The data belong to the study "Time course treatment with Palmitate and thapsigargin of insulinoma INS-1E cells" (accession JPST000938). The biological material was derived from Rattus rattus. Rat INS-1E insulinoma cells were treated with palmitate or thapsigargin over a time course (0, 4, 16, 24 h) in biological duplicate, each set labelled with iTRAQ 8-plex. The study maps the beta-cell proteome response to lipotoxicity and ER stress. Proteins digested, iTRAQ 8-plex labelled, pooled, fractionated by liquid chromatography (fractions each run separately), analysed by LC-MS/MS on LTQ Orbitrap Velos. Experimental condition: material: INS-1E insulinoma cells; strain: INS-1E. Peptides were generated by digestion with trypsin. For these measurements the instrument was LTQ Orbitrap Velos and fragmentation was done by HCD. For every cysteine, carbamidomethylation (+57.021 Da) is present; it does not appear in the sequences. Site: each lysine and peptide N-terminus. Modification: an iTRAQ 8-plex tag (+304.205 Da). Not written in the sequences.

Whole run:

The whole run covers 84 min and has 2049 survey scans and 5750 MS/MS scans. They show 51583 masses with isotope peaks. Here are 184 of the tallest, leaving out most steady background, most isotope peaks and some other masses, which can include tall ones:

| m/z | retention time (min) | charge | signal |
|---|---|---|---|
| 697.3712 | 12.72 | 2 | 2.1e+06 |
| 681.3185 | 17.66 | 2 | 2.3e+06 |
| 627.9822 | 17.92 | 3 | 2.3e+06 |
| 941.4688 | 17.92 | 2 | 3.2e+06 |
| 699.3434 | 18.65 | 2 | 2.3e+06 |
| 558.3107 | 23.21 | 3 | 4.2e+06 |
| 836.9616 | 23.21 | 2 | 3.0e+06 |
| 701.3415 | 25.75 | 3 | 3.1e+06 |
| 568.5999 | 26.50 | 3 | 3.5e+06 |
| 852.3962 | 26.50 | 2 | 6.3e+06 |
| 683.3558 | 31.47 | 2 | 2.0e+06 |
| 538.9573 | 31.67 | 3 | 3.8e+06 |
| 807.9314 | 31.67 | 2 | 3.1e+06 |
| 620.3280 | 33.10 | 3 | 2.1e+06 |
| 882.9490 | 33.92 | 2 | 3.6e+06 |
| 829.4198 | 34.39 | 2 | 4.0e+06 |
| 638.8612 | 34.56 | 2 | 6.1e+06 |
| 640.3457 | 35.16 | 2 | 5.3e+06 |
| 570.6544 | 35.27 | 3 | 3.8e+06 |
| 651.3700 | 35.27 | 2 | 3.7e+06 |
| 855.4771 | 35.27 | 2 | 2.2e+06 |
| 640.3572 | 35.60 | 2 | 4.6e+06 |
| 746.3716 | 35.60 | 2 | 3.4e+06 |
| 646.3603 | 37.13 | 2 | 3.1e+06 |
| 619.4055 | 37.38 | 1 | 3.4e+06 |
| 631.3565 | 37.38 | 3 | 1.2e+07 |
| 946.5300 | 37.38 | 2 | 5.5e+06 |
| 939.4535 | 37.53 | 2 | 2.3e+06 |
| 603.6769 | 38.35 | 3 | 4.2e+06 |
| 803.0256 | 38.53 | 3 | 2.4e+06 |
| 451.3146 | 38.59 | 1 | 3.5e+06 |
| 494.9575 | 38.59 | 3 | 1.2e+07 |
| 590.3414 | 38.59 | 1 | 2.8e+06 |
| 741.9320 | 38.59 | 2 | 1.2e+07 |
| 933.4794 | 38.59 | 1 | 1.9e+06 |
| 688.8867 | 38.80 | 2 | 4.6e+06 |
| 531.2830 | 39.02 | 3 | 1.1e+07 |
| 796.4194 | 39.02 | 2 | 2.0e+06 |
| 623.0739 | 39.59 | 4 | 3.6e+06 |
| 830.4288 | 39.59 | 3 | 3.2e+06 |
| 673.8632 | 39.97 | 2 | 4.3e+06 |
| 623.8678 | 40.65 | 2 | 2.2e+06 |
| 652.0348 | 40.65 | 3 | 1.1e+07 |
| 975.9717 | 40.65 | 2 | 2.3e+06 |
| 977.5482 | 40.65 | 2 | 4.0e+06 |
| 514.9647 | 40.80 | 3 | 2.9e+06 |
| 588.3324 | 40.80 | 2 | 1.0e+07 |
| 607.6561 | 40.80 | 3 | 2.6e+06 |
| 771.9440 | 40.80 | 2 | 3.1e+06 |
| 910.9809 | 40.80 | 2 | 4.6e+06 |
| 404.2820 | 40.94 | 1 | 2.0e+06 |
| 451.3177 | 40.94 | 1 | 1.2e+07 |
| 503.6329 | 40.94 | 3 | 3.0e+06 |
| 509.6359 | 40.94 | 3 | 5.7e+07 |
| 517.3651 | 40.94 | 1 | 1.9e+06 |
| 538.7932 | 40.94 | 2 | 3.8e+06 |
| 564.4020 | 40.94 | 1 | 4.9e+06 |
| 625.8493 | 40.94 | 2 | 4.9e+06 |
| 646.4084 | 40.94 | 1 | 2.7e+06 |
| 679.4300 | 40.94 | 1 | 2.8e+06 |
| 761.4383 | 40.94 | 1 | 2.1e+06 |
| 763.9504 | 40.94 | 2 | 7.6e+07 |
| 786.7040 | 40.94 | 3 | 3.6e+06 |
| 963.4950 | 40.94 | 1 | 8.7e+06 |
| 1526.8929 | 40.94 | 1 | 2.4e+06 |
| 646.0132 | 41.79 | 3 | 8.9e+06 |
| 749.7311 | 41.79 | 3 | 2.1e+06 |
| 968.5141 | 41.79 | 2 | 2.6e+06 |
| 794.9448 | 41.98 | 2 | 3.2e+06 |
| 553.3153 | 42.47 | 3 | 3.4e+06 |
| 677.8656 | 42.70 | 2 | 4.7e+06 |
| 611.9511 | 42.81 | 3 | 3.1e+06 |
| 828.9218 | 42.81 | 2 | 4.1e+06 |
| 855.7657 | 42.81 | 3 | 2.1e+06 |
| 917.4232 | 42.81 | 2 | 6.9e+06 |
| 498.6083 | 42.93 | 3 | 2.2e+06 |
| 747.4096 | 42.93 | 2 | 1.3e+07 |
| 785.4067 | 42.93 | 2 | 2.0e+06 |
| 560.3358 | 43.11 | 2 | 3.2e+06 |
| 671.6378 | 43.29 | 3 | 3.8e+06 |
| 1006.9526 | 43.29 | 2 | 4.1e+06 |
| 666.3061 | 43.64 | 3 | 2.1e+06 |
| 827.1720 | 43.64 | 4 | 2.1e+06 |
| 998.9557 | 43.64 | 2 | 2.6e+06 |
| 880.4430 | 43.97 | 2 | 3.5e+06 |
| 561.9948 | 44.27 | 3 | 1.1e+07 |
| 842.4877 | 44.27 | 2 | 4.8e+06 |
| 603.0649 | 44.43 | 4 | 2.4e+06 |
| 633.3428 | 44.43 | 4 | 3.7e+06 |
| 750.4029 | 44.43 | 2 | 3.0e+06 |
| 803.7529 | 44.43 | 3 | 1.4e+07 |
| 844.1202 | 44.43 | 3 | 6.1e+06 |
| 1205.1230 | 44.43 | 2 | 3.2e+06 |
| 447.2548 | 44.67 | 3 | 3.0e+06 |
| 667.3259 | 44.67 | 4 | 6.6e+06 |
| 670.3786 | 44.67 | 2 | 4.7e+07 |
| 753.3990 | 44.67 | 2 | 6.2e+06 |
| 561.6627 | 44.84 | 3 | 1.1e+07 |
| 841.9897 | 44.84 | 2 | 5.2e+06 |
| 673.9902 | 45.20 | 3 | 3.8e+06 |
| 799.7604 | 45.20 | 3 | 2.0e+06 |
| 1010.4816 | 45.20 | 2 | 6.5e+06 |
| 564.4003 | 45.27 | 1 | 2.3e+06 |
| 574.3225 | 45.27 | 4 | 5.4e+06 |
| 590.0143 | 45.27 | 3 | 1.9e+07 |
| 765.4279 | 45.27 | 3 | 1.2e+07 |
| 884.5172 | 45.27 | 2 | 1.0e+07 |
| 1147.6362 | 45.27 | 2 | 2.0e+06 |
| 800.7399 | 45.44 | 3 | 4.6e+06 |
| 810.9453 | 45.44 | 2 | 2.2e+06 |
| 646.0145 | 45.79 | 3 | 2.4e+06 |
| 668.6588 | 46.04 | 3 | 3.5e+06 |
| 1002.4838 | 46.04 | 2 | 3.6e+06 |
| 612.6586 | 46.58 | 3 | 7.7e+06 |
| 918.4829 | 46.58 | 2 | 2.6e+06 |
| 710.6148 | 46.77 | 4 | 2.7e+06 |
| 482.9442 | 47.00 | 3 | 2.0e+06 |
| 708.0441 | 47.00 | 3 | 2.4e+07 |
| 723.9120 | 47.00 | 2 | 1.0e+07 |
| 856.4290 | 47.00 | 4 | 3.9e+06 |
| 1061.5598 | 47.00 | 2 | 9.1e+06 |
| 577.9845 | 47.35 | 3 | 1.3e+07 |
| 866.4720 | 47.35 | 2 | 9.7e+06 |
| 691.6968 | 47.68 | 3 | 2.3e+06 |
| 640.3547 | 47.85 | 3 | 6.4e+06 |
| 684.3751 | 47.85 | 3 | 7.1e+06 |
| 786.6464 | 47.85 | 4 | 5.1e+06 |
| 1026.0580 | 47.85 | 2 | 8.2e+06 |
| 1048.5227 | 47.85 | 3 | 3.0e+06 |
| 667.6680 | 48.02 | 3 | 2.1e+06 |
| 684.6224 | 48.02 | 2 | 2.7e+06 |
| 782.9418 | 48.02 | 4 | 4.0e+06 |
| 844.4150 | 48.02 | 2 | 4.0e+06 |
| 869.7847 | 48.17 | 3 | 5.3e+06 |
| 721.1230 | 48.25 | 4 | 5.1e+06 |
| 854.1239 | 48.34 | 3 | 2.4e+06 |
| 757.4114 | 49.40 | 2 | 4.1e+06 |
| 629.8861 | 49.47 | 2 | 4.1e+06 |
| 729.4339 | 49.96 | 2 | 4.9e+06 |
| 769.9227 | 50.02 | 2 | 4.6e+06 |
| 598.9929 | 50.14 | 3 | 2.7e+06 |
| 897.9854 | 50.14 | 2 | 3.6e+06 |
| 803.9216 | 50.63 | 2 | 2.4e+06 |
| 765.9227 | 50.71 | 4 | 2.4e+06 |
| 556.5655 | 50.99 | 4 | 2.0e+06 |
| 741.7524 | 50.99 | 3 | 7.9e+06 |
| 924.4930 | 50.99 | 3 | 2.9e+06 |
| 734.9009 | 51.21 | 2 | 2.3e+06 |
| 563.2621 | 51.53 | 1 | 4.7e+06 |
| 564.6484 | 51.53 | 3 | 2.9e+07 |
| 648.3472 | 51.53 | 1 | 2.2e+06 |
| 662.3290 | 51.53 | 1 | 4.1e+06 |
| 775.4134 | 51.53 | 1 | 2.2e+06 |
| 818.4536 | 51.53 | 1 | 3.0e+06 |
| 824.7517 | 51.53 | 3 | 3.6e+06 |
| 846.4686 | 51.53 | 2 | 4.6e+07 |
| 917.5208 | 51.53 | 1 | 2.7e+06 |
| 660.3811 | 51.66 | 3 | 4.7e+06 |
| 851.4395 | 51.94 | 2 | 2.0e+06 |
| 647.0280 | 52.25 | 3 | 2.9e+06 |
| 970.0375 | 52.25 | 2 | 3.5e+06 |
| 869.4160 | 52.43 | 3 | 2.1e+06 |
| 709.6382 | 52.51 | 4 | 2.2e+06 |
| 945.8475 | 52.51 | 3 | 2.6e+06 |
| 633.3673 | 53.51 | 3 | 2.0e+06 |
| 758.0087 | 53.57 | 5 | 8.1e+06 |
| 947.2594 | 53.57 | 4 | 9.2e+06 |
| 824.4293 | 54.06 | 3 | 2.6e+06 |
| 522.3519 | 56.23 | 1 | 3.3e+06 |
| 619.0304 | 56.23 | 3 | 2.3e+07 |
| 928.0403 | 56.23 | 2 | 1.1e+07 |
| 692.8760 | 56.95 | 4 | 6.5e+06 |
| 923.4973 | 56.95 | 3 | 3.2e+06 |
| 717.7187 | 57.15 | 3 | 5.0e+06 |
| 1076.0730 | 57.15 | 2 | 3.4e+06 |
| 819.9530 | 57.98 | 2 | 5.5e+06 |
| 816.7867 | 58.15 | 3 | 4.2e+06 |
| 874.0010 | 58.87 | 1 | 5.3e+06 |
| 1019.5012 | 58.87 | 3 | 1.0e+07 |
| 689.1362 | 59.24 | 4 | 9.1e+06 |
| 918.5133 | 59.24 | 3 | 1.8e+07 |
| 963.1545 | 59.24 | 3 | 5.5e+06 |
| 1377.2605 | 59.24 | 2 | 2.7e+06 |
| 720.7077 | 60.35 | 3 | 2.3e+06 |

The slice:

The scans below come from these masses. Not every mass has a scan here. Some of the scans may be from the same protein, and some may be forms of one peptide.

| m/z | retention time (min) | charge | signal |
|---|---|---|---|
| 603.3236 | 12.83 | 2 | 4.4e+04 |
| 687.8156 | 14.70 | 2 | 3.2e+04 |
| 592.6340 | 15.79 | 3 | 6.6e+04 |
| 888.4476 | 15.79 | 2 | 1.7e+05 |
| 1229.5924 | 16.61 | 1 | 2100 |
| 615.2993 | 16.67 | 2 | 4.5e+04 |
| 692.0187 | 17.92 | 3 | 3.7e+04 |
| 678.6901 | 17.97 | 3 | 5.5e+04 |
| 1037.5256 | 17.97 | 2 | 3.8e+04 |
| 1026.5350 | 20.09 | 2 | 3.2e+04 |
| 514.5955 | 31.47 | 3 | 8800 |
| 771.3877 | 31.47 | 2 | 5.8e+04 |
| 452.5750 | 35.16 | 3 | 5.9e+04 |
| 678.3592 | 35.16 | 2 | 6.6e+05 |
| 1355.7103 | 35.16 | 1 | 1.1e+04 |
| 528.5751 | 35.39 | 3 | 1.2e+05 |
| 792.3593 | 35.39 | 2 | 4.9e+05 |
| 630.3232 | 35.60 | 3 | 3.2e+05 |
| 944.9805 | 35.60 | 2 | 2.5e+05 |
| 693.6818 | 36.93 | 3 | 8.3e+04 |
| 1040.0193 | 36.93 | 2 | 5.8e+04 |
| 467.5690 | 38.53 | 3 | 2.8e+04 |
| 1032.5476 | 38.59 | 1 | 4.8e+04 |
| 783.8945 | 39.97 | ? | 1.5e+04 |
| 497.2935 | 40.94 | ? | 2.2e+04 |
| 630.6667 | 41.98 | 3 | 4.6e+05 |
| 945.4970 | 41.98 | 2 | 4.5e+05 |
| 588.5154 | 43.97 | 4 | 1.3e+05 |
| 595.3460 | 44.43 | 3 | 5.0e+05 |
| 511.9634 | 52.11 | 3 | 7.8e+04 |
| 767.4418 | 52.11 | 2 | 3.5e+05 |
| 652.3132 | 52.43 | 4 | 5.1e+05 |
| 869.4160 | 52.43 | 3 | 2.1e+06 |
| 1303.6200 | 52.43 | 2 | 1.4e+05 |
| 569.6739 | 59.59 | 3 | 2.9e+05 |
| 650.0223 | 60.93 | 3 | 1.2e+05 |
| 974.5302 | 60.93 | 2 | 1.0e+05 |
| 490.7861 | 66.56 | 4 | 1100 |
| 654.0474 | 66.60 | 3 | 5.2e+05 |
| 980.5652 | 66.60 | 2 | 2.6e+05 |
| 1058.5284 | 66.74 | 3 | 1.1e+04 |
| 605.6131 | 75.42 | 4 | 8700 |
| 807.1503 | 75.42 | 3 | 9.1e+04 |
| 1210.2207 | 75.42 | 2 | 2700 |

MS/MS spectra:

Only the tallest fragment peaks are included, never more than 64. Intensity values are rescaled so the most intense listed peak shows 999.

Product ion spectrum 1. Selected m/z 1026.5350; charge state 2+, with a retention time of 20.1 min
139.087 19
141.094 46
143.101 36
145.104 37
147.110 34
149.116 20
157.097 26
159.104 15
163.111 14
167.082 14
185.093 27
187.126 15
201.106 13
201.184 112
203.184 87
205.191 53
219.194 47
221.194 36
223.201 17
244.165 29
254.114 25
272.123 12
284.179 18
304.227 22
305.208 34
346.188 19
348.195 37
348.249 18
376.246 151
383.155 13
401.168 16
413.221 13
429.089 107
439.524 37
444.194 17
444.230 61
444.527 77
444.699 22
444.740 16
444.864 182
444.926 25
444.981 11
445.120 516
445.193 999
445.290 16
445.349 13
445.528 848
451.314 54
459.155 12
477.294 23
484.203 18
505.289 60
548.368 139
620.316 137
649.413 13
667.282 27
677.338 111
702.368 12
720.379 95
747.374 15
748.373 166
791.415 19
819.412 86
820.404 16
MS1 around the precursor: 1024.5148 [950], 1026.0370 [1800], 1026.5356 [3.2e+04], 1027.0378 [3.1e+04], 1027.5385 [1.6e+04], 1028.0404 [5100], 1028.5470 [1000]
Fragment assignments: cleaved tag (305.208) | a1 (348.249) | b1 (376.246) | y1 (451.314) | a2 (477.294) | b2 (505.289) | y2 (548.368) | b3 (620.316) | y3 (649.413) | b4 (677.338) | a5 (720.379) | b5 (748.373) | a6 (791.415) | b6 (819.412) | b6 isotope (820.404)
Sequence: AEDGAAPSPSSETPK
Probability correct: 0.99
Other candidates: n/a

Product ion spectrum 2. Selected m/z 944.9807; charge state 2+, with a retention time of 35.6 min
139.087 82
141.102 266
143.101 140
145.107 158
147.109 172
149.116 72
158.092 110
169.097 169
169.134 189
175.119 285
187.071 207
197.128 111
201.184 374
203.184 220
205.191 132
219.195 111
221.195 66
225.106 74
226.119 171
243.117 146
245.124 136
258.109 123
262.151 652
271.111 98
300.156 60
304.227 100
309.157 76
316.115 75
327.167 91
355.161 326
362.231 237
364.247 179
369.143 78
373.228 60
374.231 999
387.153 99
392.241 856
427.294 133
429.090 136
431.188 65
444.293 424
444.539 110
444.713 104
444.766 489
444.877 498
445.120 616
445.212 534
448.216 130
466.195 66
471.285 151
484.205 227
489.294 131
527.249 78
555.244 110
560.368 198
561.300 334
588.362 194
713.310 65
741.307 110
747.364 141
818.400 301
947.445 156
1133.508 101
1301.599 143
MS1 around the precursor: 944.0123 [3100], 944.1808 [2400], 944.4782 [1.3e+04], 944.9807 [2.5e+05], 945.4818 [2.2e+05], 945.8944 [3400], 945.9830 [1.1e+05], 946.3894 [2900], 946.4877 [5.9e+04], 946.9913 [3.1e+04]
Fragment assignments: y1-NH3 (158.092) | y1 (175.119) | int. PAG (226.119) | y2-NH3 (245.124) | int. AGE (258.109) | y2 (262.151) | int. GEL (300.156) | int. GEE (316.115) | int. PAGE (355.161) | a1 (364.247) | int. AGEE (387.153) | b1 (392.241) | y4-NH3 (431.188) | y4 (448.216) | b2-H2O (471.285) | int. PAGEE (484.205) | b2 (489.294) | int. PAGEEA (555.244) | a3 (560.368) | y5 (561.300) | b3 (588.362) | y7 (747.364) | y8 (818.400) | y9 (947.445) | y11 (1133.508) | y13 (1301.599)
Sequence: SPVPAGEEAGELGESR
Probability correct: 0.99
Other candidates: n/a

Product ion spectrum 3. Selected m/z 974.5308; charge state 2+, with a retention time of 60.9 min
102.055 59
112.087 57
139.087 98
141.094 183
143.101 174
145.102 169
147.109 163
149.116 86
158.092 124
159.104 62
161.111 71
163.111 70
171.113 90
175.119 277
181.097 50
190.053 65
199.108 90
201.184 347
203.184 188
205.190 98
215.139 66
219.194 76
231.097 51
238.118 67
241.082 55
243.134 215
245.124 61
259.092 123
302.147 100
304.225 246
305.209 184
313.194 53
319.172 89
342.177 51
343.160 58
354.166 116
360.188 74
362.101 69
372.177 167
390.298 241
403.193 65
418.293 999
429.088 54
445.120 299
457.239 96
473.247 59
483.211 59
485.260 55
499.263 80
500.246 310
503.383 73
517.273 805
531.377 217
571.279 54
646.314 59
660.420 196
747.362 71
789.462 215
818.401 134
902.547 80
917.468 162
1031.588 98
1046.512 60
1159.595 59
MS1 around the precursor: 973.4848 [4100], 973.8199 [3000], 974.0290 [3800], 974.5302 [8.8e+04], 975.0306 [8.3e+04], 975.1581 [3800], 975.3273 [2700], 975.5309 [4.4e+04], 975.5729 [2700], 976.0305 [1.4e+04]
Fragment assignments: imm. E (102.055) | imm. R-NH3 (112.087) | y1-NH3 (158.092) | int. VA (171.113) | y1 (175.119) | int. PT-H2O (181.097) | int. PT (199.108) | int. LE-CO (215.139) | int. TE (231.097) | int. EE-H2O (241.082) | int. LE (243.134) | y2-NH3 (245.124) | int. EE (259.092) | y3-NH3 (302.147) | cleaved tag (305.209) | y3 (319.172) | int. PTGS (343.160) | int. LEE-H2O (354.166) | int. LEE (372.177) | a1 (390.298) | y4-NH3 (403.193) | b1 (418.293) | int. LEEL (485.260) | y5-H2O (499.263) | y5-NH3 (500.246) | a2 (503.383) | y5 (517.273) | b2 (531.377) | y6 (646.314) | b3 (660.420) | y7 (747.362) | b4 (789.462) | y8 (818.401) | b5 (902.547) | y9 (917.468) | b6 (1031.588) | y10 (1046.512) | y11 (1159.595)
Sequence: LLEELEVATEPTGSR
Probability correct: 0.99
Other candidates: n/a

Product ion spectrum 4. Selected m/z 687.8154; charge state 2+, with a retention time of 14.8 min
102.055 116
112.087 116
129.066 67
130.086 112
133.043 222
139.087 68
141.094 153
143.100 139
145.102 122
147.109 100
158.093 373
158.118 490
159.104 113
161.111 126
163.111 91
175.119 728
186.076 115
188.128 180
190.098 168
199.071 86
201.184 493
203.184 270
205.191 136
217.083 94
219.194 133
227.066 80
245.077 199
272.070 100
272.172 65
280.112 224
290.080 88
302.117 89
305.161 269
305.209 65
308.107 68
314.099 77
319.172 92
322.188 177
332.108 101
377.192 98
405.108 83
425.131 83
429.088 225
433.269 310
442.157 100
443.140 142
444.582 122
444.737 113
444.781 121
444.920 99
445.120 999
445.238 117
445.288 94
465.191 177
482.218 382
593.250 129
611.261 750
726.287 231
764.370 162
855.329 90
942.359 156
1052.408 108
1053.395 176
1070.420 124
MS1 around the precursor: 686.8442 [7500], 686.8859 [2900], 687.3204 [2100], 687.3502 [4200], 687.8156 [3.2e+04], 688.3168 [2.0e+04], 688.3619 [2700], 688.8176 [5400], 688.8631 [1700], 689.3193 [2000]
Fragment assignments: imm. E (102.055) | imm. R-NH3 (112.087) | imm. C(cam) (133.043) | y1-NH3 (158.093) | y1 (175.119) | y2-NH3 (305.161) | cleaved tag (305.209) | int. SED-H2O (314.099) | y2 (322.188) | int. SED (332.108) | int. DEC (405.108) | b1 (433.269) | y3-NH3 (465.191) | y3 (482.218) | y4-H2O (593.250) | y4 (611.261) | y5 (726.287) | b4 (764.370) | y6 (855.329) | y7 (942.359)
Sequence: QSEDECFR
Probability correct: 0.99
Other candidates: n/a

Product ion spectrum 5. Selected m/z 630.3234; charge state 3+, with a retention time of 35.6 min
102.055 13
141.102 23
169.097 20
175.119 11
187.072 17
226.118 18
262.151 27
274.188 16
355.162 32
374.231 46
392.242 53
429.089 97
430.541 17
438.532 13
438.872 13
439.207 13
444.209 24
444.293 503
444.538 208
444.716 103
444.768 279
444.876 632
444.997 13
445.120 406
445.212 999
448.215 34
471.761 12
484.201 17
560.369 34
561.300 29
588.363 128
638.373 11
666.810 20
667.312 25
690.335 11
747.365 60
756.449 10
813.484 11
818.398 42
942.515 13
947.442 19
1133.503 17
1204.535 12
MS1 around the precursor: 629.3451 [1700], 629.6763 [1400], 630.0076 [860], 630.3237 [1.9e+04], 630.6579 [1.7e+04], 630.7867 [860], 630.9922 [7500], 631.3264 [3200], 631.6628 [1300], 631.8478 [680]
The same neutral mass as scan 2, in a different charge state and at about the same time. Shared peaks include that scan's y1, y2, y4, y5, y7, y8, y9 and y11.
Fragment assignments: imm. E (102.055) | y1 (175.119) | y2 (262.151) | b1 (392.242) | y4 (448.215) | a3 (560.369) | y5 (561.300) | b3 (588.363) | y6 (690.335) | y7 (747.365) | b5 (756.449) | b6 (813.484) | y8 (818.398) | b7 (942.515) | y9 (947.442) | y11 (1133.503) | y12 (1204.535)
Sequence: SPVPAGEEAGELGESR
Probability correct: 0.90
Other candidates: n/a

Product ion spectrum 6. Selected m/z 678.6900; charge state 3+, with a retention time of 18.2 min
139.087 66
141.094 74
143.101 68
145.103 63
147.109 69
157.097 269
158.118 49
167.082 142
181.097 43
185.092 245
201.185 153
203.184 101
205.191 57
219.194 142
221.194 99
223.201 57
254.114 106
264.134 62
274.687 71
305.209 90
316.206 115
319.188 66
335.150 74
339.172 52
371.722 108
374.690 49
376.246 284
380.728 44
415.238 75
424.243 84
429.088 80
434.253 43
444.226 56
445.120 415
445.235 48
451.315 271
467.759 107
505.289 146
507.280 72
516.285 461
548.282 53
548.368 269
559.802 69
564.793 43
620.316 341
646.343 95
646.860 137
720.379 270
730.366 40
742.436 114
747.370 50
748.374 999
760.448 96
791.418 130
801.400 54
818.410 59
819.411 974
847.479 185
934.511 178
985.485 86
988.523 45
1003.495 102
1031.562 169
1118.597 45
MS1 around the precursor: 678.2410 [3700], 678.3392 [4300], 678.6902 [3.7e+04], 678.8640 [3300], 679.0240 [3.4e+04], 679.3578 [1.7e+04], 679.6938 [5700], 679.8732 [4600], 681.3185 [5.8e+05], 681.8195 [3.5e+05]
Against scan 1, the neutral mass is about 18.01 Da lighter. Recurring here: scan 1's b1, b2, b3, b5, b6, y1 and y2.
Fragment assignments: int. PS-CO (157.097) | int. PS-H2O (167.082) | int. T(-18.01)P (181.097) | int. PS (185.092) | y2++ (274.687) | cleaved tag (305.209) | y3++ (316.206) | y4-H2O++ (371.722) | b1 (376.246) | y4++ (380.728) | y5-H2O++ (415.238) | y5++ (424.243) | y1 (451.315) | y6++ (467.759) | b2 (505.289) | y7-H2O++ (507.280) | y7++ (516.285) | y2 (548.368) | y8++ (559.802) | b3 (620.316) | a5 (720.379) | b5-H2O (730.366) | y4-H2O (742.436) | b5 (748.374) | y4 (760.448) | a6 (791.418) | b6-H2O (801.400) | b6 (819.411) | y5 (847.479) | y6 (934.511) | b8-H2O (985.485) | b8 (1003.495) | y7 (1031.562) | y8 (1118.597)
Sequence: AEDGAAPSPSSET(-18.01)PK
Probability correct: 0.80
Other candidates: AEDGAAPSPSSE(-18.01)TPK, 0.10

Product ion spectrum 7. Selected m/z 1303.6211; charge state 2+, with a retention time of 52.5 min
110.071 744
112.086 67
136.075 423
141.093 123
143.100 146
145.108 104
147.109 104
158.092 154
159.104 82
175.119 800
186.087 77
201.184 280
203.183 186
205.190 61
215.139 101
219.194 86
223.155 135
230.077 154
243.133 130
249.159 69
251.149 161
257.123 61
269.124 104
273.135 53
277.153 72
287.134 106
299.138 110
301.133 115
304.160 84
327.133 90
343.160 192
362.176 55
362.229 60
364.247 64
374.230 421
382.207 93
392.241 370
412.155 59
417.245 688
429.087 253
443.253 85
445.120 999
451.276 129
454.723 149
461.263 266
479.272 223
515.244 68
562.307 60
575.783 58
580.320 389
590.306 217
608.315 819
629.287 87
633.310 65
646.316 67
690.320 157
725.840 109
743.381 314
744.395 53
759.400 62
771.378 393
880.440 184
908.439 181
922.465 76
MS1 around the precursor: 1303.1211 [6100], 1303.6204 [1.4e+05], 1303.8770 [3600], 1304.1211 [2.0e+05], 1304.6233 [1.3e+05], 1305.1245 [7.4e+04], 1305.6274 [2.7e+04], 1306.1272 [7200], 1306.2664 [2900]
Fragment assignments: imm. H (110.071) | imm. R-NH3 (112.086) | imm. Y (136.075) | y1-NH3 (158.092) | y1 (175.119) | int. NA (186.087) | int. LE-CO (215.139) | int. HL-CO (223.155) | int. DN (230.077) | int. LE (243.133) | int. YL-CO (249.159) | int. HL (251.149) | int. NAA (257.123) | int. YH-CO (273.135) | int. YL (277.153) | y2-NH3 (287.134) | int. YY-CO (299.138) | int. YH (301.133) | y2 (304.160) | int. YY (327.133) | int. LND (343.160) | a1 (364.247) | b1 (392.241) | y3 (417.245) | a2 (451.276) | b2-H2O (461.263) | b2 (479.272) | y4-NH3 (515.244) | a3 (580.320) | b3-H2O (590.306) | b3 (608.315) | y5-NH3 (629.287) | y5 (646.316) | b9++ (690.320) | b10++ (725.840) | a4 (743.381) | a4 isotope (744.395) | y6 (759.400) | b4 (771.378) | a5 (880.440) | b5 (908.439) | y7 (922.465)
Sequence: SSEYHLEDNAAYYLNDLER
Probability correct: 0.99
Other candidates: n/a

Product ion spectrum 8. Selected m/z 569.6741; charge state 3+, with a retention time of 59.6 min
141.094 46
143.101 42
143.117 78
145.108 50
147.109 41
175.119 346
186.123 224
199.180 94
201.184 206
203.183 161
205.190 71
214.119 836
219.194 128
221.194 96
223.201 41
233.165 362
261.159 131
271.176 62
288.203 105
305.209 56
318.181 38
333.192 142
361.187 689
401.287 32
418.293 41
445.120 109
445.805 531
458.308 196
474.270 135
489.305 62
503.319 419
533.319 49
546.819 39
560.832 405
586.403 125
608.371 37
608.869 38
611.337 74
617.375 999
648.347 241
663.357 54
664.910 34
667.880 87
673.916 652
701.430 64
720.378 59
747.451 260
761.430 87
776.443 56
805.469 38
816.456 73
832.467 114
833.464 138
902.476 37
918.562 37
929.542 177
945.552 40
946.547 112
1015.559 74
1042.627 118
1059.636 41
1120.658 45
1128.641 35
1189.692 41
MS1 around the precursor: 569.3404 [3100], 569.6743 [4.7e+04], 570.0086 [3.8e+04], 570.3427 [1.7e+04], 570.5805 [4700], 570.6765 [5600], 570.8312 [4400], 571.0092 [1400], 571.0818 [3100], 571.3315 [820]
Fragment assignments: y1 (175.119) | y2-NH3 (271.176) | y2 (288.203) | cleaved tag (305.209) | y6 (720.378) | b4 (761.430) | y7-NH3 (816.456) | y7 (833.464) | y8-NH3 (929.542) | y8 (946.547) | y9-H2O (1042.627)
Sequence: QTLNLITM(+15.99)LAIR
Probability correct: 0.40
Other candidates: n/a

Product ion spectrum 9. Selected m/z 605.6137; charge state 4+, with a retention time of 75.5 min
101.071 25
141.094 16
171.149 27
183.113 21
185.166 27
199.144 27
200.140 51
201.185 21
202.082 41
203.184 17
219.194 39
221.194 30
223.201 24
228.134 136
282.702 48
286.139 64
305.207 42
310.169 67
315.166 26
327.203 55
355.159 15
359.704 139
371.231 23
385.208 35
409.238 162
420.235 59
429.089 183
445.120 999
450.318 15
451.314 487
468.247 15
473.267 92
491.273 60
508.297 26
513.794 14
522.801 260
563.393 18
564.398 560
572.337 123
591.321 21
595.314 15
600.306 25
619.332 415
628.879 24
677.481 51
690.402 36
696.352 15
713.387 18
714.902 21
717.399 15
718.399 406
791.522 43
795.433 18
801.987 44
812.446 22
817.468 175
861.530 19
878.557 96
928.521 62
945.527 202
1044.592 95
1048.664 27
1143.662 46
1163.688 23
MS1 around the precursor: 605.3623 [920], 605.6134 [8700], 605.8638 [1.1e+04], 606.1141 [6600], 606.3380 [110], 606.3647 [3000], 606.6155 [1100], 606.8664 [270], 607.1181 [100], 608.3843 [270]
Fragment assignments: imm. Q (101.071) | int. VV-CO (171.149) | int. VV (199.144) | int. QV-CO (200.140) | int. SN (202.082) | int. QV (228.134) | y2++ (282.702) | int. LDG (286.139) | cleaved tag (305.207) | int. LSN (315.166) | int. QVV (327.203) | int. VLDG (385.208) | b1 (420.235) | y1 (451.314) | b2-H2O (473.267) | b2 (491.273) | y2 (564.398) | b3 (619.332) | y3 (677.481) | a4 (690.402) | b4 (718.399) | y4 (791.522) | y12++ (801.987) | b5 (817.468) | y5-NH3 (861.530) | y5 (878.557) | b6 (945.527) | b7 (1044.592) | y7 (1048.664) | b8 (1143.662) | y8 (1163.688)
Sequence: DAQVVQVVLDGLSNILK
Probability correct: 0.99
Other candidates: n/a

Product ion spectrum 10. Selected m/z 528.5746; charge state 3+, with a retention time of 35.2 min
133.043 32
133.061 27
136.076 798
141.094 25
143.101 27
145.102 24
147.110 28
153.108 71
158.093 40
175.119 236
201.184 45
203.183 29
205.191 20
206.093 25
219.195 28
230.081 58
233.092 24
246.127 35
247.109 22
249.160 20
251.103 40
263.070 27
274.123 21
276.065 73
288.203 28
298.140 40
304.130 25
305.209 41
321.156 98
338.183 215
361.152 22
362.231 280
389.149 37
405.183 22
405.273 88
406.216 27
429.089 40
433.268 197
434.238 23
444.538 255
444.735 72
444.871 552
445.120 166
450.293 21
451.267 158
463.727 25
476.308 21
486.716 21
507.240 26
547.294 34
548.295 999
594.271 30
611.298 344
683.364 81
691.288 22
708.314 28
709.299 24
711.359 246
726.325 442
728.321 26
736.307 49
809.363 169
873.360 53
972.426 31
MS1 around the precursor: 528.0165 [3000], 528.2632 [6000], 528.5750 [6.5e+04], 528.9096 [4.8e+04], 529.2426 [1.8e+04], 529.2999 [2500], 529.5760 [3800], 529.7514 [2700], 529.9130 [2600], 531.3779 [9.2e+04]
Fragment assignments: imm. C(cam) (133.043) | imm. Y (136.076) | y1-NH3 (158.093) | y1 (175.119) | int. CL-CO (246.127) | int. M(+15.99)D (263.070) | int. CL (274.123) | int. DC (276.065) | cleaved tag (305.209) | y2-NH3 (321.156) | y2 (338.183) | b1 (362.231) | int. DCL (389.149) | a2 (405.273) | b2 (433.268) | y3-NH3 (434.238) | y3 (451.267) | precursor-CH4SO+++ (507.240) | b3 (548.295) | y4-NH3 (594.271) | y4 (611.298) | a4 (683.364) | y5-H2O (708.314) | y5-NH3 (709.299) | b4 (711.359) | y5 (726.325) | y6-CH4SO (809.363) | y6 (873.360) | y7-CH4SO (972.426)
Sequence: GADYM(+15.99)DCLYR
Probability correct: 0.99
Other candidates: n/a

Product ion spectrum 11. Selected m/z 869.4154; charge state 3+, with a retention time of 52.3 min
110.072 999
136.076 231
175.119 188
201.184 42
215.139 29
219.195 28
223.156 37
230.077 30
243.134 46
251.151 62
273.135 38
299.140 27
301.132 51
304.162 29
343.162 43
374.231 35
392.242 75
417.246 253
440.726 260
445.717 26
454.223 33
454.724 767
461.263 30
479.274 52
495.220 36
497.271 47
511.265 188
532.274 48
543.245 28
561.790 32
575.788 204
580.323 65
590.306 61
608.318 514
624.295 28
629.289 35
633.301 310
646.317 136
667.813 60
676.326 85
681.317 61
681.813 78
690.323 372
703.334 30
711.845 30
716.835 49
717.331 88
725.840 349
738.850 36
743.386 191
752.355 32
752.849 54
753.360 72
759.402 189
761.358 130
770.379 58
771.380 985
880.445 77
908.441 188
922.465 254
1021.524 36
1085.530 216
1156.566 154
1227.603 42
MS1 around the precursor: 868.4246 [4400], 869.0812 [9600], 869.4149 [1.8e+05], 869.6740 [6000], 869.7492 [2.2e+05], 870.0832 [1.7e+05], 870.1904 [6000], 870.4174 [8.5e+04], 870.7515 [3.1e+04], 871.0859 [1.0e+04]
The same neutral mass as scan 7, in a different charge state and at about the same time. The peaks in common include scan 7's b9++, b10++, y1, y2, y3, y5, y6 and y7.
Fragment assignments: imm. H (110.072) | imm. Y (136.076) | y1 (175.119) | int. LE-CO (215.139) | int. HL-CO (223.156) | int. DN (230.077) | int. LE (243.134) | int. HL (251.151) | int. YH-CO (273.135) | int. YH (301.132) | y2 (304.162) | int. LND (343.162) | b1 (392.242) | y3 (417.246) | b5-H2O++ (445.717) | b5++ (454.724) | b2-H2O (461.263) | b2 (479.274) | int. HLED (495.220) | b6++ (511.265) | y4 (532.274) | b7++ (575.788) | a3 (580.323) | b3-H2O (590.306) | b3 (608.318) | b8-H2O++ (624.295) | y5-NH3 (629.289) | b8++ (633.301) | y5 (646.317) | b9-H2O++ (681.317) | b9-NH3++ (681.813) | b9++ (690.323) | b10-H2O++ (716.835) | b10-NH3++ (717.331) | b10++ (725.840) | a4 (743.386) | b11-H2O++ (752.355) | b11-NH3++ (752.849) | b4-H2O (753.360) | y6 (759.402) | b11++ (761.358) | b4 (771.380) | a5 (880.445) | b5 (908.441) | y7 (922.465) | b6 (1021.524) | y8 (1085.530) | y9 (1156.566) | y10 (1227.603)
Sequence: SSEYHLEDNAAYYLNDLER
Probability correct: 0.99
Other candidates: n/a

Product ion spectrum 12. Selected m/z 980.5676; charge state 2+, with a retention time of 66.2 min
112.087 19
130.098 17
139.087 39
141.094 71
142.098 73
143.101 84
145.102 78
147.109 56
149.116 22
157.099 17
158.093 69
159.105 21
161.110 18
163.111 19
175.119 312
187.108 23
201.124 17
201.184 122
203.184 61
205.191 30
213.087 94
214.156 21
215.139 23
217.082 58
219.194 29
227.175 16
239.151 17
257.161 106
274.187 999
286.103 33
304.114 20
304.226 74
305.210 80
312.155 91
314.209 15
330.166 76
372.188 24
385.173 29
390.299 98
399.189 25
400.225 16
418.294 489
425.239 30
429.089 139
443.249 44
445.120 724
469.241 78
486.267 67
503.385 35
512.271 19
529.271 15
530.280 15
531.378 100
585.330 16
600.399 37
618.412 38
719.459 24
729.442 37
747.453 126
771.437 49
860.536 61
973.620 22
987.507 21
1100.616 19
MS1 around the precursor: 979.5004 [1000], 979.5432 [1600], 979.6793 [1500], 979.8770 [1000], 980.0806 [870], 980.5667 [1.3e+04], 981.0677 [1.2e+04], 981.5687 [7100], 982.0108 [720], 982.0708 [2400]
Fragment assignments: imm. R-NH3 (112.087) | y1-NH3 (158.093) | y1 (175.119) | int. SV (187.108) | int. IS (201.124) | int. PD (213.087) | int. SE (217.082) | int. IL (227.175) | y2-NH3 (257.161) | y2 (274.187) | int. SES-H2O (286.103) | int. SES (304.114) | cleaved tag (305.210) | int. VPD (312.155) | int. ILS (314.209) | int. ISE (330.166) | y3-NH3 (372.188) | a1 (390.299) | b1 (418.294) | int. ISEI (443.249) | y4-NH3 (469.241) | y4 (486.267) | a2 (503.385) | b2 (531.378) | y5 (585.330) | b3-H2O (600.399) | b3 (618.412) | a4 (719.459) | b4-H2O (729.442) | b4 (747.453) | y7 (771.437) | b5 (860.536) | b6 (973.620) | y9 (987.507)
Sequence: LISEILSESVVPDVR
Probability correct: 0.99
Other candidates: n/a

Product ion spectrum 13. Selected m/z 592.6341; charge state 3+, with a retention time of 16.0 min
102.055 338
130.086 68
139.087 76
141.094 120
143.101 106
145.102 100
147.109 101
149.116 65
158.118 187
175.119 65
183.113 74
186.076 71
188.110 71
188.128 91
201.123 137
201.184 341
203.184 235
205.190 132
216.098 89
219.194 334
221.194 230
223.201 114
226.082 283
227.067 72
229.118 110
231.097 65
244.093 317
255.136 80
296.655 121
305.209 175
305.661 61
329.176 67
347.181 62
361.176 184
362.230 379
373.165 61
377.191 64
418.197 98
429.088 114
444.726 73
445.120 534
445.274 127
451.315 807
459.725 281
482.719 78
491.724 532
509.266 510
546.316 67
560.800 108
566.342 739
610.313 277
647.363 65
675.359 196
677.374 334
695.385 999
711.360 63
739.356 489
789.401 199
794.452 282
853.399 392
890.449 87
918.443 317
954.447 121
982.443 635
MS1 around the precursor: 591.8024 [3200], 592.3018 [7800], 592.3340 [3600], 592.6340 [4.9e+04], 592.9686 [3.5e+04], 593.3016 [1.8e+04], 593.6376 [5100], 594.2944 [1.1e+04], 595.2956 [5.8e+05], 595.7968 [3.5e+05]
Fragment assignments: imm. E (102.055) | int. EV-CO (201.123) | int. EN-CO (216.098) | int. EN-H2O (226.082) | int. EV (229.118) | int. TE (231.097) | int. EN (244.093) | cleaved tag (305.209) | b1 (362.230) | b2-CH4SO (445.274) | y1 (451.315) | b2 (509.266) | b3-CH4SO (546.316) | y2 (566.342) | b3 (610.313) | b4-CH4SO (675.359) | y3-H2O (677.374) | y3 (695.385) | a4 (711.360) | b4 (739.356) | b5-CH4SO (789.401) | y4 (794.452) | b5 (853.399) | b6-CH4SO (918.443) | a6 (954.447) | b6 (982.443)
Sequence: GM(+15.99)TENEVEDK
Probability correct: 0.99
Other candidates: n/a

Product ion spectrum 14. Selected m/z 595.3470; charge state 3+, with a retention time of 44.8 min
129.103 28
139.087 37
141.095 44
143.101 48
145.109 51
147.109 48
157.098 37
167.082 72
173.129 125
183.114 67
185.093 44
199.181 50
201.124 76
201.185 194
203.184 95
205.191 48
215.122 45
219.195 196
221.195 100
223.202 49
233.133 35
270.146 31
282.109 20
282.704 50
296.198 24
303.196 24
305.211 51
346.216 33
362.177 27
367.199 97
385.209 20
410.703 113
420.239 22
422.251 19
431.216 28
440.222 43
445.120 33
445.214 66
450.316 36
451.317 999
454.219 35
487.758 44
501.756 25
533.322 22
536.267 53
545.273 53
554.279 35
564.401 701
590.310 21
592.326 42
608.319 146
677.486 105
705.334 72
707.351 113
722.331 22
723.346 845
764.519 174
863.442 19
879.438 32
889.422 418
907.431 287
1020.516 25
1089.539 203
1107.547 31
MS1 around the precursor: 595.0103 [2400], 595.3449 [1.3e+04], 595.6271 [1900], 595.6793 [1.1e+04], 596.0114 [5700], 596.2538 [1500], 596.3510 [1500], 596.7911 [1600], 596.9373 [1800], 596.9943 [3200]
Fragment assignments: y2++ (282.704) | cleaved tag (305.211) | y1 (451.317) | y2 (564.401) | y3 (677.486) | b6-H2O (1089.539) | b6 (1107.547)
Sequence: MEEWINIIK
Probability correct: 0.65
Other candidates: TDGGTGQVSILK, 0.05

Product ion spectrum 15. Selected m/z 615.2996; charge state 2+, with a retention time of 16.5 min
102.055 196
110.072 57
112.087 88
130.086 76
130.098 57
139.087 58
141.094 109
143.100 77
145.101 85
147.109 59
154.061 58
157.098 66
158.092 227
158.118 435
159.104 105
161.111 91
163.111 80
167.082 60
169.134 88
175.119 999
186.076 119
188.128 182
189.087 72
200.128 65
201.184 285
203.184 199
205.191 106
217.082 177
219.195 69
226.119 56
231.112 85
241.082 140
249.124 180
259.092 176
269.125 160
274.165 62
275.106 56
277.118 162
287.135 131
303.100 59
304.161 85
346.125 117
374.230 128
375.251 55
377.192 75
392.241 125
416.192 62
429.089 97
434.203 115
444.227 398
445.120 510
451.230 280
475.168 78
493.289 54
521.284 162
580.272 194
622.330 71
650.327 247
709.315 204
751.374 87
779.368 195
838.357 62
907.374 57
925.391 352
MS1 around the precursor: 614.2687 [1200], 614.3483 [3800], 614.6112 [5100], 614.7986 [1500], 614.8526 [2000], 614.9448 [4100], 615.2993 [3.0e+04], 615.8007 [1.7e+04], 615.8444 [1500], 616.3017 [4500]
Fragment assignments: imm. E (102.055) | imm. R-NH3 (112.087) | y1-NH3 (158.092) | y1 (175.119) | y2-NH3 (287.135) | y2 (304.161) | b1 (392.241) | y3-NH3 (434.203) | y3 (451.230) | a2 (493.289) | b2 (521.284) | y4 (580.272) | a3 (622.330) | b3 (650.327) | y5 (709.315) | a4 (751.374) | b4 (779.368) | y6 (838.357)
Sequence: SEEEFER
Probability correct: 0.99
Other candidates: n/a

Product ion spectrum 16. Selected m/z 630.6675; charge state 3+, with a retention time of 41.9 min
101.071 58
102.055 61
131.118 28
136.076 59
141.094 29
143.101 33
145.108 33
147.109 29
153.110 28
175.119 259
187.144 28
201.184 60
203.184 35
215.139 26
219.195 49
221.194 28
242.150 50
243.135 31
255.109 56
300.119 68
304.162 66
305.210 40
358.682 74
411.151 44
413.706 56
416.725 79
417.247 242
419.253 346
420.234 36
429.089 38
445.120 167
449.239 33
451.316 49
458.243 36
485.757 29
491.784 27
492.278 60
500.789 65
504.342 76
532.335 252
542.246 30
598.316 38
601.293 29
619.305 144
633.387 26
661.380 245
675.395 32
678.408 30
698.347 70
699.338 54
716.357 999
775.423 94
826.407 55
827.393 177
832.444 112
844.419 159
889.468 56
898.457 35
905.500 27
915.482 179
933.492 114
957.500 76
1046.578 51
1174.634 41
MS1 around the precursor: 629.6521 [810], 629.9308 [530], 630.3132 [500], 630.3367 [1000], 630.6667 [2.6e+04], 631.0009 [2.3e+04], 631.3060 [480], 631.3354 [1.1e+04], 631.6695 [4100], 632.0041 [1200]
Fragment assignments: imm. Q (101.071) | imm. E (102.055) | y1 (175.119) | int. TL-CO (187.144) | int. TL (215.139) | int. LQ (242.150) | int. LE (243.135) | int. PSD (300.119) | y2 (304.162) | cleaved tag (305.210) | y6++ (358.682) | y7-H2O++ (413.706) | y3 (417.247) | b1 (419.253) | a2 (504.342) | b2 (532.335) | int. PSDLE (542.246) | y5-H2O (601.293) | y5 (619.305) | a3 (633.387) | b3 (661.380) | y6-H2O (698.347) | y6-NH3 (699.338) | y6 (716.357) | b4 (775.423) | y7-H2O (826.407) | y7-NH3 (827.393) | b5 (832.444) | y7 (844.419) | a6 (905.500) | b6-H2O (915.482) | b6 (933.492) | y8 (957.500) | b7 (1046.578) | b8 (1174.634)
Sequence: NLENGTLQPSDLER
Probability correct: 0.99
Other candidates: n/a

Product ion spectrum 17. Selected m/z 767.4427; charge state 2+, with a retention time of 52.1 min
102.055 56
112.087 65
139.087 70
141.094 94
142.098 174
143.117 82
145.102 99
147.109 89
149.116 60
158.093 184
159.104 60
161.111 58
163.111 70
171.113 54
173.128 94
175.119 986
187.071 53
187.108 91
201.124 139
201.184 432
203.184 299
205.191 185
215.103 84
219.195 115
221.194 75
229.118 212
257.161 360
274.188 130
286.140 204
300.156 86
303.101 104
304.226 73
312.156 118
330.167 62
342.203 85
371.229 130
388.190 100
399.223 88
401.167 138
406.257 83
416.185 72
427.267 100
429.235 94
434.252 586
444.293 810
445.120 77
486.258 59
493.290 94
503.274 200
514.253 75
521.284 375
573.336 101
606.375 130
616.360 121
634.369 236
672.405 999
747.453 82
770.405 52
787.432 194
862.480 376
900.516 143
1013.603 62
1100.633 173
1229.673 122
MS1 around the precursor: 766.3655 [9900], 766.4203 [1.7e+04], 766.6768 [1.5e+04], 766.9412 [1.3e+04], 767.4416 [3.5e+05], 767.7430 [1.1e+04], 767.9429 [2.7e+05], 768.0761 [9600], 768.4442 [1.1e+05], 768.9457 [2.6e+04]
Fragment assignments: imm. E (102.055) | imm. R-NH3 (112.087) | int. GI-CO (143.117) | y1-NH3 (158.093) | int. GI (171.113) | int. SI-CO (173.128) | y1 (175.119) | int. EG (187.071) | int. DV-CO (187.108) | int. SI (201.124) | int. DV (215.103) | int. ID (229.118) | y2-NH3 (257.161) | y2 (274.188) | int. VEG (286.140) | int. EGI (300.156) | int. IID (342.203) | int. VEGI (399.223) | int. DVEG (401.167) | a1 (406.257) | y4-NH3 (427.267) | int. SIID (429.235) | b1 (434.252) | y4 (444.293) | a2 (493.290) | b2-H2O (503.274) | b2 (521.284) | y5 (573.336) | a3 (606.375) | b3-H2O (616.360) | b3 (634.369) | y6 (672.405) | b4 (747.453) | y7-NH3 (770.405) | y7 (787.432) | b5 (862.480) | y8 (900.516) | y9 (1013.603) | y10 (1100.633)
Sequence: ESIIDVEGIVR
Probability correct: 0.99
Other candidates: n/a

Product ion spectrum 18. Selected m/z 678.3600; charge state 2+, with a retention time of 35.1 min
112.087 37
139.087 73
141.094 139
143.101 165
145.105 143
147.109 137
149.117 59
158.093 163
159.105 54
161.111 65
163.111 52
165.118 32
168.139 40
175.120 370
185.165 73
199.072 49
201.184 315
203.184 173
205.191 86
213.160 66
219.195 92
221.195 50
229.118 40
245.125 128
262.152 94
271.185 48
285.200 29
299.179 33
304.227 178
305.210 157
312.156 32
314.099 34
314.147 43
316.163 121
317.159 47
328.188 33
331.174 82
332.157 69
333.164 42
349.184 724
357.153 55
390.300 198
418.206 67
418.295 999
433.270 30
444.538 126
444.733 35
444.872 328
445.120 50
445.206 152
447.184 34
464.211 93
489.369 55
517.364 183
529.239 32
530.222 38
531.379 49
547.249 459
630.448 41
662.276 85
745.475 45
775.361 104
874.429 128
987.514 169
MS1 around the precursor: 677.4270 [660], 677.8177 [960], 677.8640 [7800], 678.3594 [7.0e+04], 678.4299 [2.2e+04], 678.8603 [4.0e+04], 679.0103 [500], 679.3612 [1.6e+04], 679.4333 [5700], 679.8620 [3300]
Fragment assignments: imm. R-NH3 (112.087) | y1-NH3 (158.093) | y1 (175.120) | int. VL-CO (185.165) | int. VL (213.160) | int. LD (229.118) | y2-NH3 (245.125) | y2 (262.152) | cleaved tag (305.210) | int. VLD (328.188) | y3-H2O (331.174) | y3-NH3 (332.157) | y3 (349.184) | a1 (390.300) | b1 (418.295) | y4-NH3 (447.184) | y4 (464.211) | a2 (489.369) | b2 (517.364) | y5-CH4SO (547.249) | b3 (630.448) | y6-CH4SO (662.276) | b4 (745.475) | y7-CH4SO (775.361) | y8-CH4SO (874.429)
Sequence: LVLDM(+15.99)DSSR
Probability correct: 0.99
Other candidates: n/a

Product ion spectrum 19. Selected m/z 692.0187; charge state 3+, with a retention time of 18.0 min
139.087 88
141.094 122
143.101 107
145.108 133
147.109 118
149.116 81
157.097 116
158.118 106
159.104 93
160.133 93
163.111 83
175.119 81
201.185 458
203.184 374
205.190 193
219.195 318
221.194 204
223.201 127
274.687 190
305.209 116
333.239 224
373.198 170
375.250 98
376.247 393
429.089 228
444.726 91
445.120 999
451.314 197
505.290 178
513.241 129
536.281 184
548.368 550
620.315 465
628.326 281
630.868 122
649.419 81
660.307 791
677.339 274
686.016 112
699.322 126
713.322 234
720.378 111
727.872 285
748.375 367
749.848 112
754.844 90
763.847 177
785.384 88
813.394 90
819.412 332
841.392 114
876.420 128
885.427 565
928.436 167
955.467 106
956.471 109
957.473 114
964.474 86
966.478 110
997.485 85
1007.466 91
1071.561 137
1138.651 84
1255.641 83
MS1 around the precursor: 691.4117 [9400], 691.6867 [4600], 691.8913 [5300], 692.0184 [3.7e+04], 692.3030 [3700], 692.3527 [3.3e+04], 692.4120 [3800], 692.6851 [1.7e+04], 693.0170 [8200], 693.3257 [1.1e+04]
Compared with scan 1, this peptide measures about 21.98 Da heavier. Shared peaks include that scan's b2, b3, b4, b5, b6, y1, y2 and y3.
Fragment assignments: y2++ (274.687) | cleaved tag (305.209) | b1 (376.247) | y1 (451.314) | b2 (505.290) | y7++ (536.281) | y2 (548.368) | b3 (620.315) | y9++ (628.326) | y3 (649.419) | b4 (677.339) | precursor-H2O+++ (686.016) | a5 (720.378) | y12++ (727.872) | b5 (748.375) | y13++ (785.384) | b6 (819.412) | y14-NH3++ (841.392) | y6-NH3 (957.473) | y7 (1071.561) | y9 (1255.641)
Sequence: AEDGAAPSPSSETPK with a sodium ion in place of a proton (+21.982 Da); the site is not settled
Probability correct: 0.90
Other candidates: n/a

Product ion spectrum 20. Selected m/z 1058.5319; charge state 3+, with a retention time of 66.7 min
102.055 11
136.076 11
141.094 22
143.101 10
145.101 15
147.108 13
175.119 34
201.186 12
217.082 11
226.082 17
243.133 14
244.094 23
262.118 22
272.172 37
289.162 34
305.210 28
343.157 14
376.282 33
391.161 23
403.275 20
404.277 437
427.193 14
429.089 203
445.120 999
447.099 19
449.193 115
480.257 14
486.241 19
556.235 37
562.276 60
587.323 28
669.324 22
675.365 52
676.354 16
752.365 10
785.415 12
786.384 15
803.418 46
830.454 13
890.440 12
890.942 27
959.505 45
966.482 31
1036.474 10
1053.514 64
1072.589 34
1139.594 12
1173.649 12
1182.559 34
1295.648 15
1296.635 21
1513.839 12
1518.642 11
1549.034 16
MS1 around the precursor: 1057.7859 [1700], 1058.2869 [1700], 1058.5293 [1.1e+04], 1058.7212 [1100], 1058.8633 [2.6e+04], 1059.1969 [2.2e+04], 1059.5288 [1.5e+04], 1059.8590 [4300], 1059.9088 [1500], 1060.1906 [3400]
Fragment assignments: imm. E (102.055) | imm. Y (136.076) | y1 (175.119) | y2 (289.162) | cleaved tag (305.210) | int. NEV (343.157) | a1 (376.282) | int. EFN (391.161) | b1 (404.277) | int. PSGGQ (427.193) | y3 (449.193) | int. PSGGQE (556.235) | y4 (562.276) | y5 (675.365) | y6-NH3 (786.384) | y6 (803.418) | b6 (830.454) | b7 (959.505) | y7 (966.482) | y8-NH3 (1036.474) | y8 (1053.514) | b8 (1072.589) | b9 (1173.649) | y9 (1182.559) | y10 (1295.648) | y10 isotope (1296.635)
Sequence: VPSGGQELTSEFNEVLESYQLLCNR
Probability correct: 0.99
Other candidates: n/a

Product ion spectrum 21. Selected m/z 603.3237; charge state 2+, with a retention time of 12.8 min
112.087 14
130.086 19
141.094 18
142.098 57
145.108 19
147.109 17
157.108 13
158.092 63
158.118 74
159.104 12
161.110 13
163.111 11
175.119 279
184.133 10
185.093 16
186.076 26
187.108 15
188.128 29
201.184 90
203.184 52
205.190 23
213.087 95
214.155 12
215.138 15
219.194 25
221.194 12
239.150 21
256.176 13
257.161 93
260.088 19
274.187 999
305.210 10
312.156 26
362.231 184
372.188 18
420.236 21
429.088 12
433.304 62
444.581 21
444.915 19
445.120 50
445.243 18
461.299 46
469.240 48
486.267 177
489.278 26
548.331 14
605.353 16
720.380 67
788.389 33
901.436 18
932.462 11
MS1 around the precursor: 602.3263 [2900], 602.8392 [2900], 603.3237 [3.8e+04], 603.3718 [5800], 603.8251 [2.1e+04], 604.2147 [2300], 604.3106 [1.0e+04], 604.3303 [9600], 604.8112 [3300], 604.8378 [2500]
Fragment assignments: imm. R-NH3 (112.087) | y1-H2O (157.108) | y1-NH3 (158.092) | y1 (175.119) | int. DP-CO (185.093) | int. VS (187.108) | int. DP (213.087) | y2-H2O (256.176) | y2-NH3 (257.161) | int. SGD (260.088) | y2 (274.187) | cleaved tag (305.210) | int. PDV (312.156) | b1 (362.231) | y3-NH3 (372.188) | a2 (433.304) | b2 (461.299) | y4-NH3 (469.240) | y4 (486.267) | b3 (548.331) | b4 (605.353) | b5 (720.380) | b7 (932.462)
Sequence: GVSGDPDVR
Probability correct: 0.99
Other candidates: n/a

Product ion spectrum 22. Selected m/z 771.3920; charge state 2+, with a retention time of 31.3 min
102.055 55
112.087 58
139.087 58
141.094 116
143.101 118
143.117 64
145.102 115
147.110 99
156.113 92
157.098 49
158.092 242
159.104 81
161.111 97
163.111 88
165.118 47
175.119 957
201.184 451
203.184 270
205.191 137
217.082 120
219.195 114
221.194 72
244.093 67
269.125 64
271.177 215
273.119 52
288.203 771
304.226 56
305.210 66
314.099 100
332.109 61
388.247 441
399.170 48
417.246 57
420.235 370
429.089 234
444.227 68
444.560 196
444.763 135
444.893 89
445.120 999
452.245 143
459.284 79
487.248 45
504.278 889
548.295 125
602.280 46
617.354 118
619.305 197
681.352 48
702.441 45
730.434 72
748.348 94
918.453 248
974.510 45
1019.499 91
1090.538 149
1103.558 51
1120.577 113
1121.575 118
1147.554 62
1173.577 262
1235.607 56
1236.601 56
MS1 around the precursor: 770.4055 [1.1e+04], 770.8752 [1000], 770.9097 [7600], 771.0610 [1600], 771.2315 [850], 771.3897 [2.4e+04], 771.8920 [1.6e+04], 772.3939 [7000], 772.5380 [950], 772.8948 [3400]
Fragment assignments: imm. E (102.055) | imm. R-NH3 (112.087) | y1-NH3 (158.092) | y1 (175.119) | y2-NH3 (271.177) | y2 (288.203) | cleaved tag (305.210) | int. EDS-H2O (314.099) | int. EDS (332.109) | y3 (417.246) | b1 (452.245) | b2-CH4SO (459.284) | y4-NH3 (487.248) | y4 (504.278) | y5-NH3 (602.280) | b4-CH4SO (617.354) | y5 (619.305) | b4 (681.352) | b5-CH4SO (730.434) | y6 (748.348) | y8 (918.453) | b7-CH4SO (974.510) | y9 (1019.499) | y10 (1090.538)
Sequence: M(+15.99)ATGIEDSELR
Probability correct: 0.99
Other candidates: n/a

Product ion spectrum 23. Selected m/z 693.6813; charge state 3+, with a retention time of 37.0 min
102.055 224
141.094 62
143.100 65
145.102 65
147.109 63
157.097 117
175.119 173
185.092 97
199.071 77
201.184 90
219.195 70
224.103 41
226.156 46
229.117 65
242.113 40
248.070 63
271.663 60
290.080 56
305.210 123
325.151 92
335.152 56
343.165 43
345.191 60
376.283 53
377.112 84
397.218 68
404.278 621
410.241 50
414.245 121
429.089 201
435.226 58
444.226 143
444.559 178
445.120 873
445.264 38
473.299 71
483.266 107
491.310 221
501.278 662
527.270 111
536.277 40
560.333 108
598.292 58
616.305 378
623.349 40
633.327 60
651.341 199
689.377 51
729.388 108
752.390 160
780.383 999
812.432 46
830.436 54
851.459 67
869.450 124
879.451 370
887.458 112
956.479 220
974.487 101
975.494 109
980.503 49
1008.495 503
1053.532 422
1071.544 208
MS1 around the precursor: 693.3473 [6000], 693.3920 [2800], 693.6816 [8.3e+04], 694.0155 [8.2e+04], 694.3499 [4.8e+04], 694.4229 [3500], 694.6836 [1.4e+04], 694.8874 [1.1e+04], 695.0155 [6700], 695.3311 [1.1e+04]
Fragment assignments: imm. E (102.055) | int. PS-CO (157.097) | y1 (175.119) | int. PS (185.092) | int. PSG-H2O (224.103) | int. EV (229.117) | int. PSG (242.113) | int. SC (248.070) | int. CE (290.080) | cleaved tag (305.210) | int. PSGT (343.165) | a1 (376.283) | int. SCE (377.112) | y4-NH3 (397.218) | b1 (404.278) | y4 (414.245) | y9-H2O++ (435.226) | y9++ (444.226) | b2-H2O (473.299) | y5-H2O (483.266) | b2 (491.310) | y5 (501.278) | y11-H2O++ (527.270) | y11++ (536.277) | y6-H2O (598.292) | y6 (616.305) | a3 (623.349) | b3-H2O (633.327) | b3 (651.341) | y7 (729.388) | a4 (752.390) | b4 (780.383) | y8-H2O (812.432) | y8 (830.436) | a5 (851.459) | y9-H2O (869.450) | b5 (879.451) | y9 (887.458) | y10-H2O (956.479) | y10 (974.487) | y10 isotope (975.494) | a6 (980.503) | b6 (1008.495) | y11-H2O (1053.532) | y11 (1071.544)
Sequence: VSCEVEPSGTIDSPAAR
Probability correct: 0.99
Other candidates: n/a

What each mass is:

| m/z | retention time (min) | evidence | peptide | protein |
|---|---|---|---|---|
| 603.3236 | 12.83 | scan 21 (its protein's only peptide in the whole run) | GVSGDPDVR | Mki67 (rests on one peptide) |
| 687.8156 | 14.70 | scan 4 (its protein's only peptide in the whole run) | QSEDECFR | Nsd2 (rests on one peptide) |
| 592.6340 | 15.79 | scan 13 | GM(+15.99)TENEVEDK | Cul2 |
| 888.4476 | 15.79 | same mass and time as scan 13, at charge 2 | GM(+15.99)TENEVEDK | Cul2 |
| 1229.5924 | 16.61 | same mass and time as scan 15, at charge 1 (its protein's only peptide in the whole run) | SEEEFER | Nfrkb (rests on one peptide) |
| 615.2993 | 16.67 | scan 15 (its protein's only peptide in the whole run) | SEEEFER | Nfrkb (rests on one peptide) |
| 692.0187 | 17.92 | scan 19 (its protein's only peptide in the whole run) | AEDGAAPSPSSETPK plus a sodium ion in place of a proton (+21.982 Da), site not determined | Marcks (rests on one peptide) |
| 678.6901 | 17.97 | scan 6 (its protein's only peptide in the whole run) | AEDGAAPSPSSET(-18.01)PK (site uncertain) | Marcks (rests on one peptide) |
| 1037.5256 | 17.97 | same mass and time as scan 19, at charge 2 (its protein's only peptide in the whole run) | AEDGAAPSPSSETPK with a sodium ion in place of a proton (+21.982 Da); the site is not settled | Marcks (rests on one peptide) |
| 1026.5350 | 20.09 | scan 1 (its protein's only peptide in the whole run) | AEDGAAPSPSSETPK | Marcks (rests on one peptide) |
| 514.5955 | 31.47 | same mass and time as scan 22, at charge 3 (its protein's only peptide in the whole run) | M(+15.99)ATGIEDSELR | Cul4a (rests on one peptide) |
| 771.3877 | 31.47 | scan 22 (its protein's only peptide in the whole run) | M(+15.99)ATGIEDSELR | Cul4a (rests on one peptide) |
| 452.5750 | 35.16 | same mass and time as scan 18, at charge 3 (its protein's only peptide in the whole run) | LVLDM(+15.99)DSSR | Arhgap44 (rests on one peptide) |
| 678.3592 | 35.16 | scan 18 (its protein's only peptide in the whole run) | LVLDM(+15.99)DSSR | Arhgap44 (rests on one peptide) |
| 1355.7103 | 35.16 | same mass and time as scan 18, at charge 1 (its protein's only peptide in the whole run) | LVLDM(+15.99)DSSR | Arhgap44 (rests on one peptide) |
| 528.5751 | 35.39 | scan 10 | GADYM(+15.99)DCLYR | Cul2 |
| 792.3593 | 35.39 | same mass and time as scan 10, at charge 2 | GADYM(+15.99)DCLYR | Cul2 |
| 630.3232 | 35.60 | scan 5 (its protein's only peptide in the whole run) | SPVPAGEEAGELGESR | Vps39 (rests on one peptide) |
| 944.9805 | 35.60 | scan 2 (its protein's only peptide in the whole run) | SPVPAGEEAGELGESR | Vps39 (rests on one peptide) |
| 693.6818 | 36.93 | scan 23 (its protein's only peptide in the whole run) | VSCEVEPSGTIDSPAAR | Ralgdsl2 (rests on one peptide) |
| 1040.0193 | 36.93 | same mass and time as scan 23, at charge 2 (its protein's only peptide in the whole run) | VSCEVEPSGTIDSPAAR | Ralgdsl2 (rests on one peptide) |
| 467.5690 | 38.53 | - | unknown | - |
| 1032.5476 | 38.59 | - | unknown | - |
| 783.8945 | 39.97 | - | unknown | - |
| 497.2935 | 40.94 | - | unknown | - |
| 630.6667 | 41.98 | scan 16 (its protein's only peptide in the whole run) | NLENGTLQPSDLER | Stk24 (rests on one peptide) |
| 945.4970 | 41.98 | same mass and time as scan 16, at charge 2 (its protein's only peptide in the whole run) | NLENGTLQPSDLER | Stk24 (rests on one peptide) |
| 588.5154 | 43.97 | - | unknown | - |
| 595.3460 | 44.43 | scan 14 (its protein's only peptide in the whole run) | MEEWINIIK (uncertain) | Dgkk, if the peptide is right (rests on one peptide) |
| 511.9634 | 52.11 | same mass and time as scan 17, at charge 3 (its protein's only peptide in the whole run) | ESIIDVEGIVR | Dars1 (rests on one peptide) |
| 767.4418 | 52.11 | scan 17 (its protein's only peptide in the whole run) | ESIIDVEGIVR | Dars1 (rests on one peptide) |
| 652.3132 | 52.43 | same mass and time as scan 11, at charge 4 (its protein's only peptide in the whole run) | SSEYHLEDNAAYYLNDLER | Gnaz (rests on one peptide) |
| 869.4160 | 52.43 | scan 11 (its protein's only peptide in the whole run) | SSEYHLEDNAAYYLNDLER | Gnaz (rests on one peptide) |
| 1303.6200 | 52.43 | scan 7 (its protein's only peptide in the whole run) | SSEYHLEDNAAYYLNDLER | Gnaz (rests on one peptide) |
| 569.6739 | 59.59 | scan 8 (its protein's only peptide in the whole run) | QTLNLITM(+15.99)LAIR (only a guess) | Tent5a, if the peptide is right (rests on one peptide) |
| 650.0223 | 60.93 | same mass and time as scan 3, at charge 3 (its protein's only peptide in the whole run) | LLEELEVATEPTGSR | Igbp1 (rests on one peptide) |
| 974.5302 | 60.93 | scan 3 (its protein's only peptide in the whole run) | LLEELEVATEPTGSR | Igbp1 (rests on one peptide) |
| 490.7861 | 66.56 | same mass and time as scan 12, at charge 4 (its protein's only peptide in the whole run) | LISEILSESVVPDVR | Smarce1 (rests on one peptide) |
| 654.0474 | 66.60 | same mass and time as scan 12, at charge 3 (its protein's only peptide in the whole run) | LISEILSESVVPDVR | Smarce1 (rests on one peptide) |
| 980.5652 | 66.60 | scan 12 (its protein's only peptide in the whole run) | LISEILSESVVPDVR | Smarce1 (rests on one peptide) |
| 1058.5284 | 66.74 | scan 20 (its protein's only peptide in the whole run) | VPSGGQELTSEFNEVLESYQLLCNR | Utrn (rests on one peptide) |
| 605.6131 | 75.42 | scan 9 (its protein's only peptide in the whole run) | DAQVVQVVLDGLSNILK | Kpna4 (rests on one peptide) |
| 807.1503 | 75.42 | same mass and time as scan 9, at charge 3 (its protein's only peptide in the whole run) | DAQVVQVVLDGLSNILK | Kpna4 (rests on one peptide) |
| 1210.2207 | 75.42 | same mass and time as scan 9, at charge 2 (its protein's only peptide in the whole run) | DAQVVQVVLDGLSNILK | Kpna4 (rests on one peptide) |

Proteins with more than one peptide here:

- Scans 10 and 13: 2 peptides of Cullin 2 (Cul2, D4A0H4, Rattus norvegicus). These scans cover residues 97-106 and 405-414 of its 745 residues.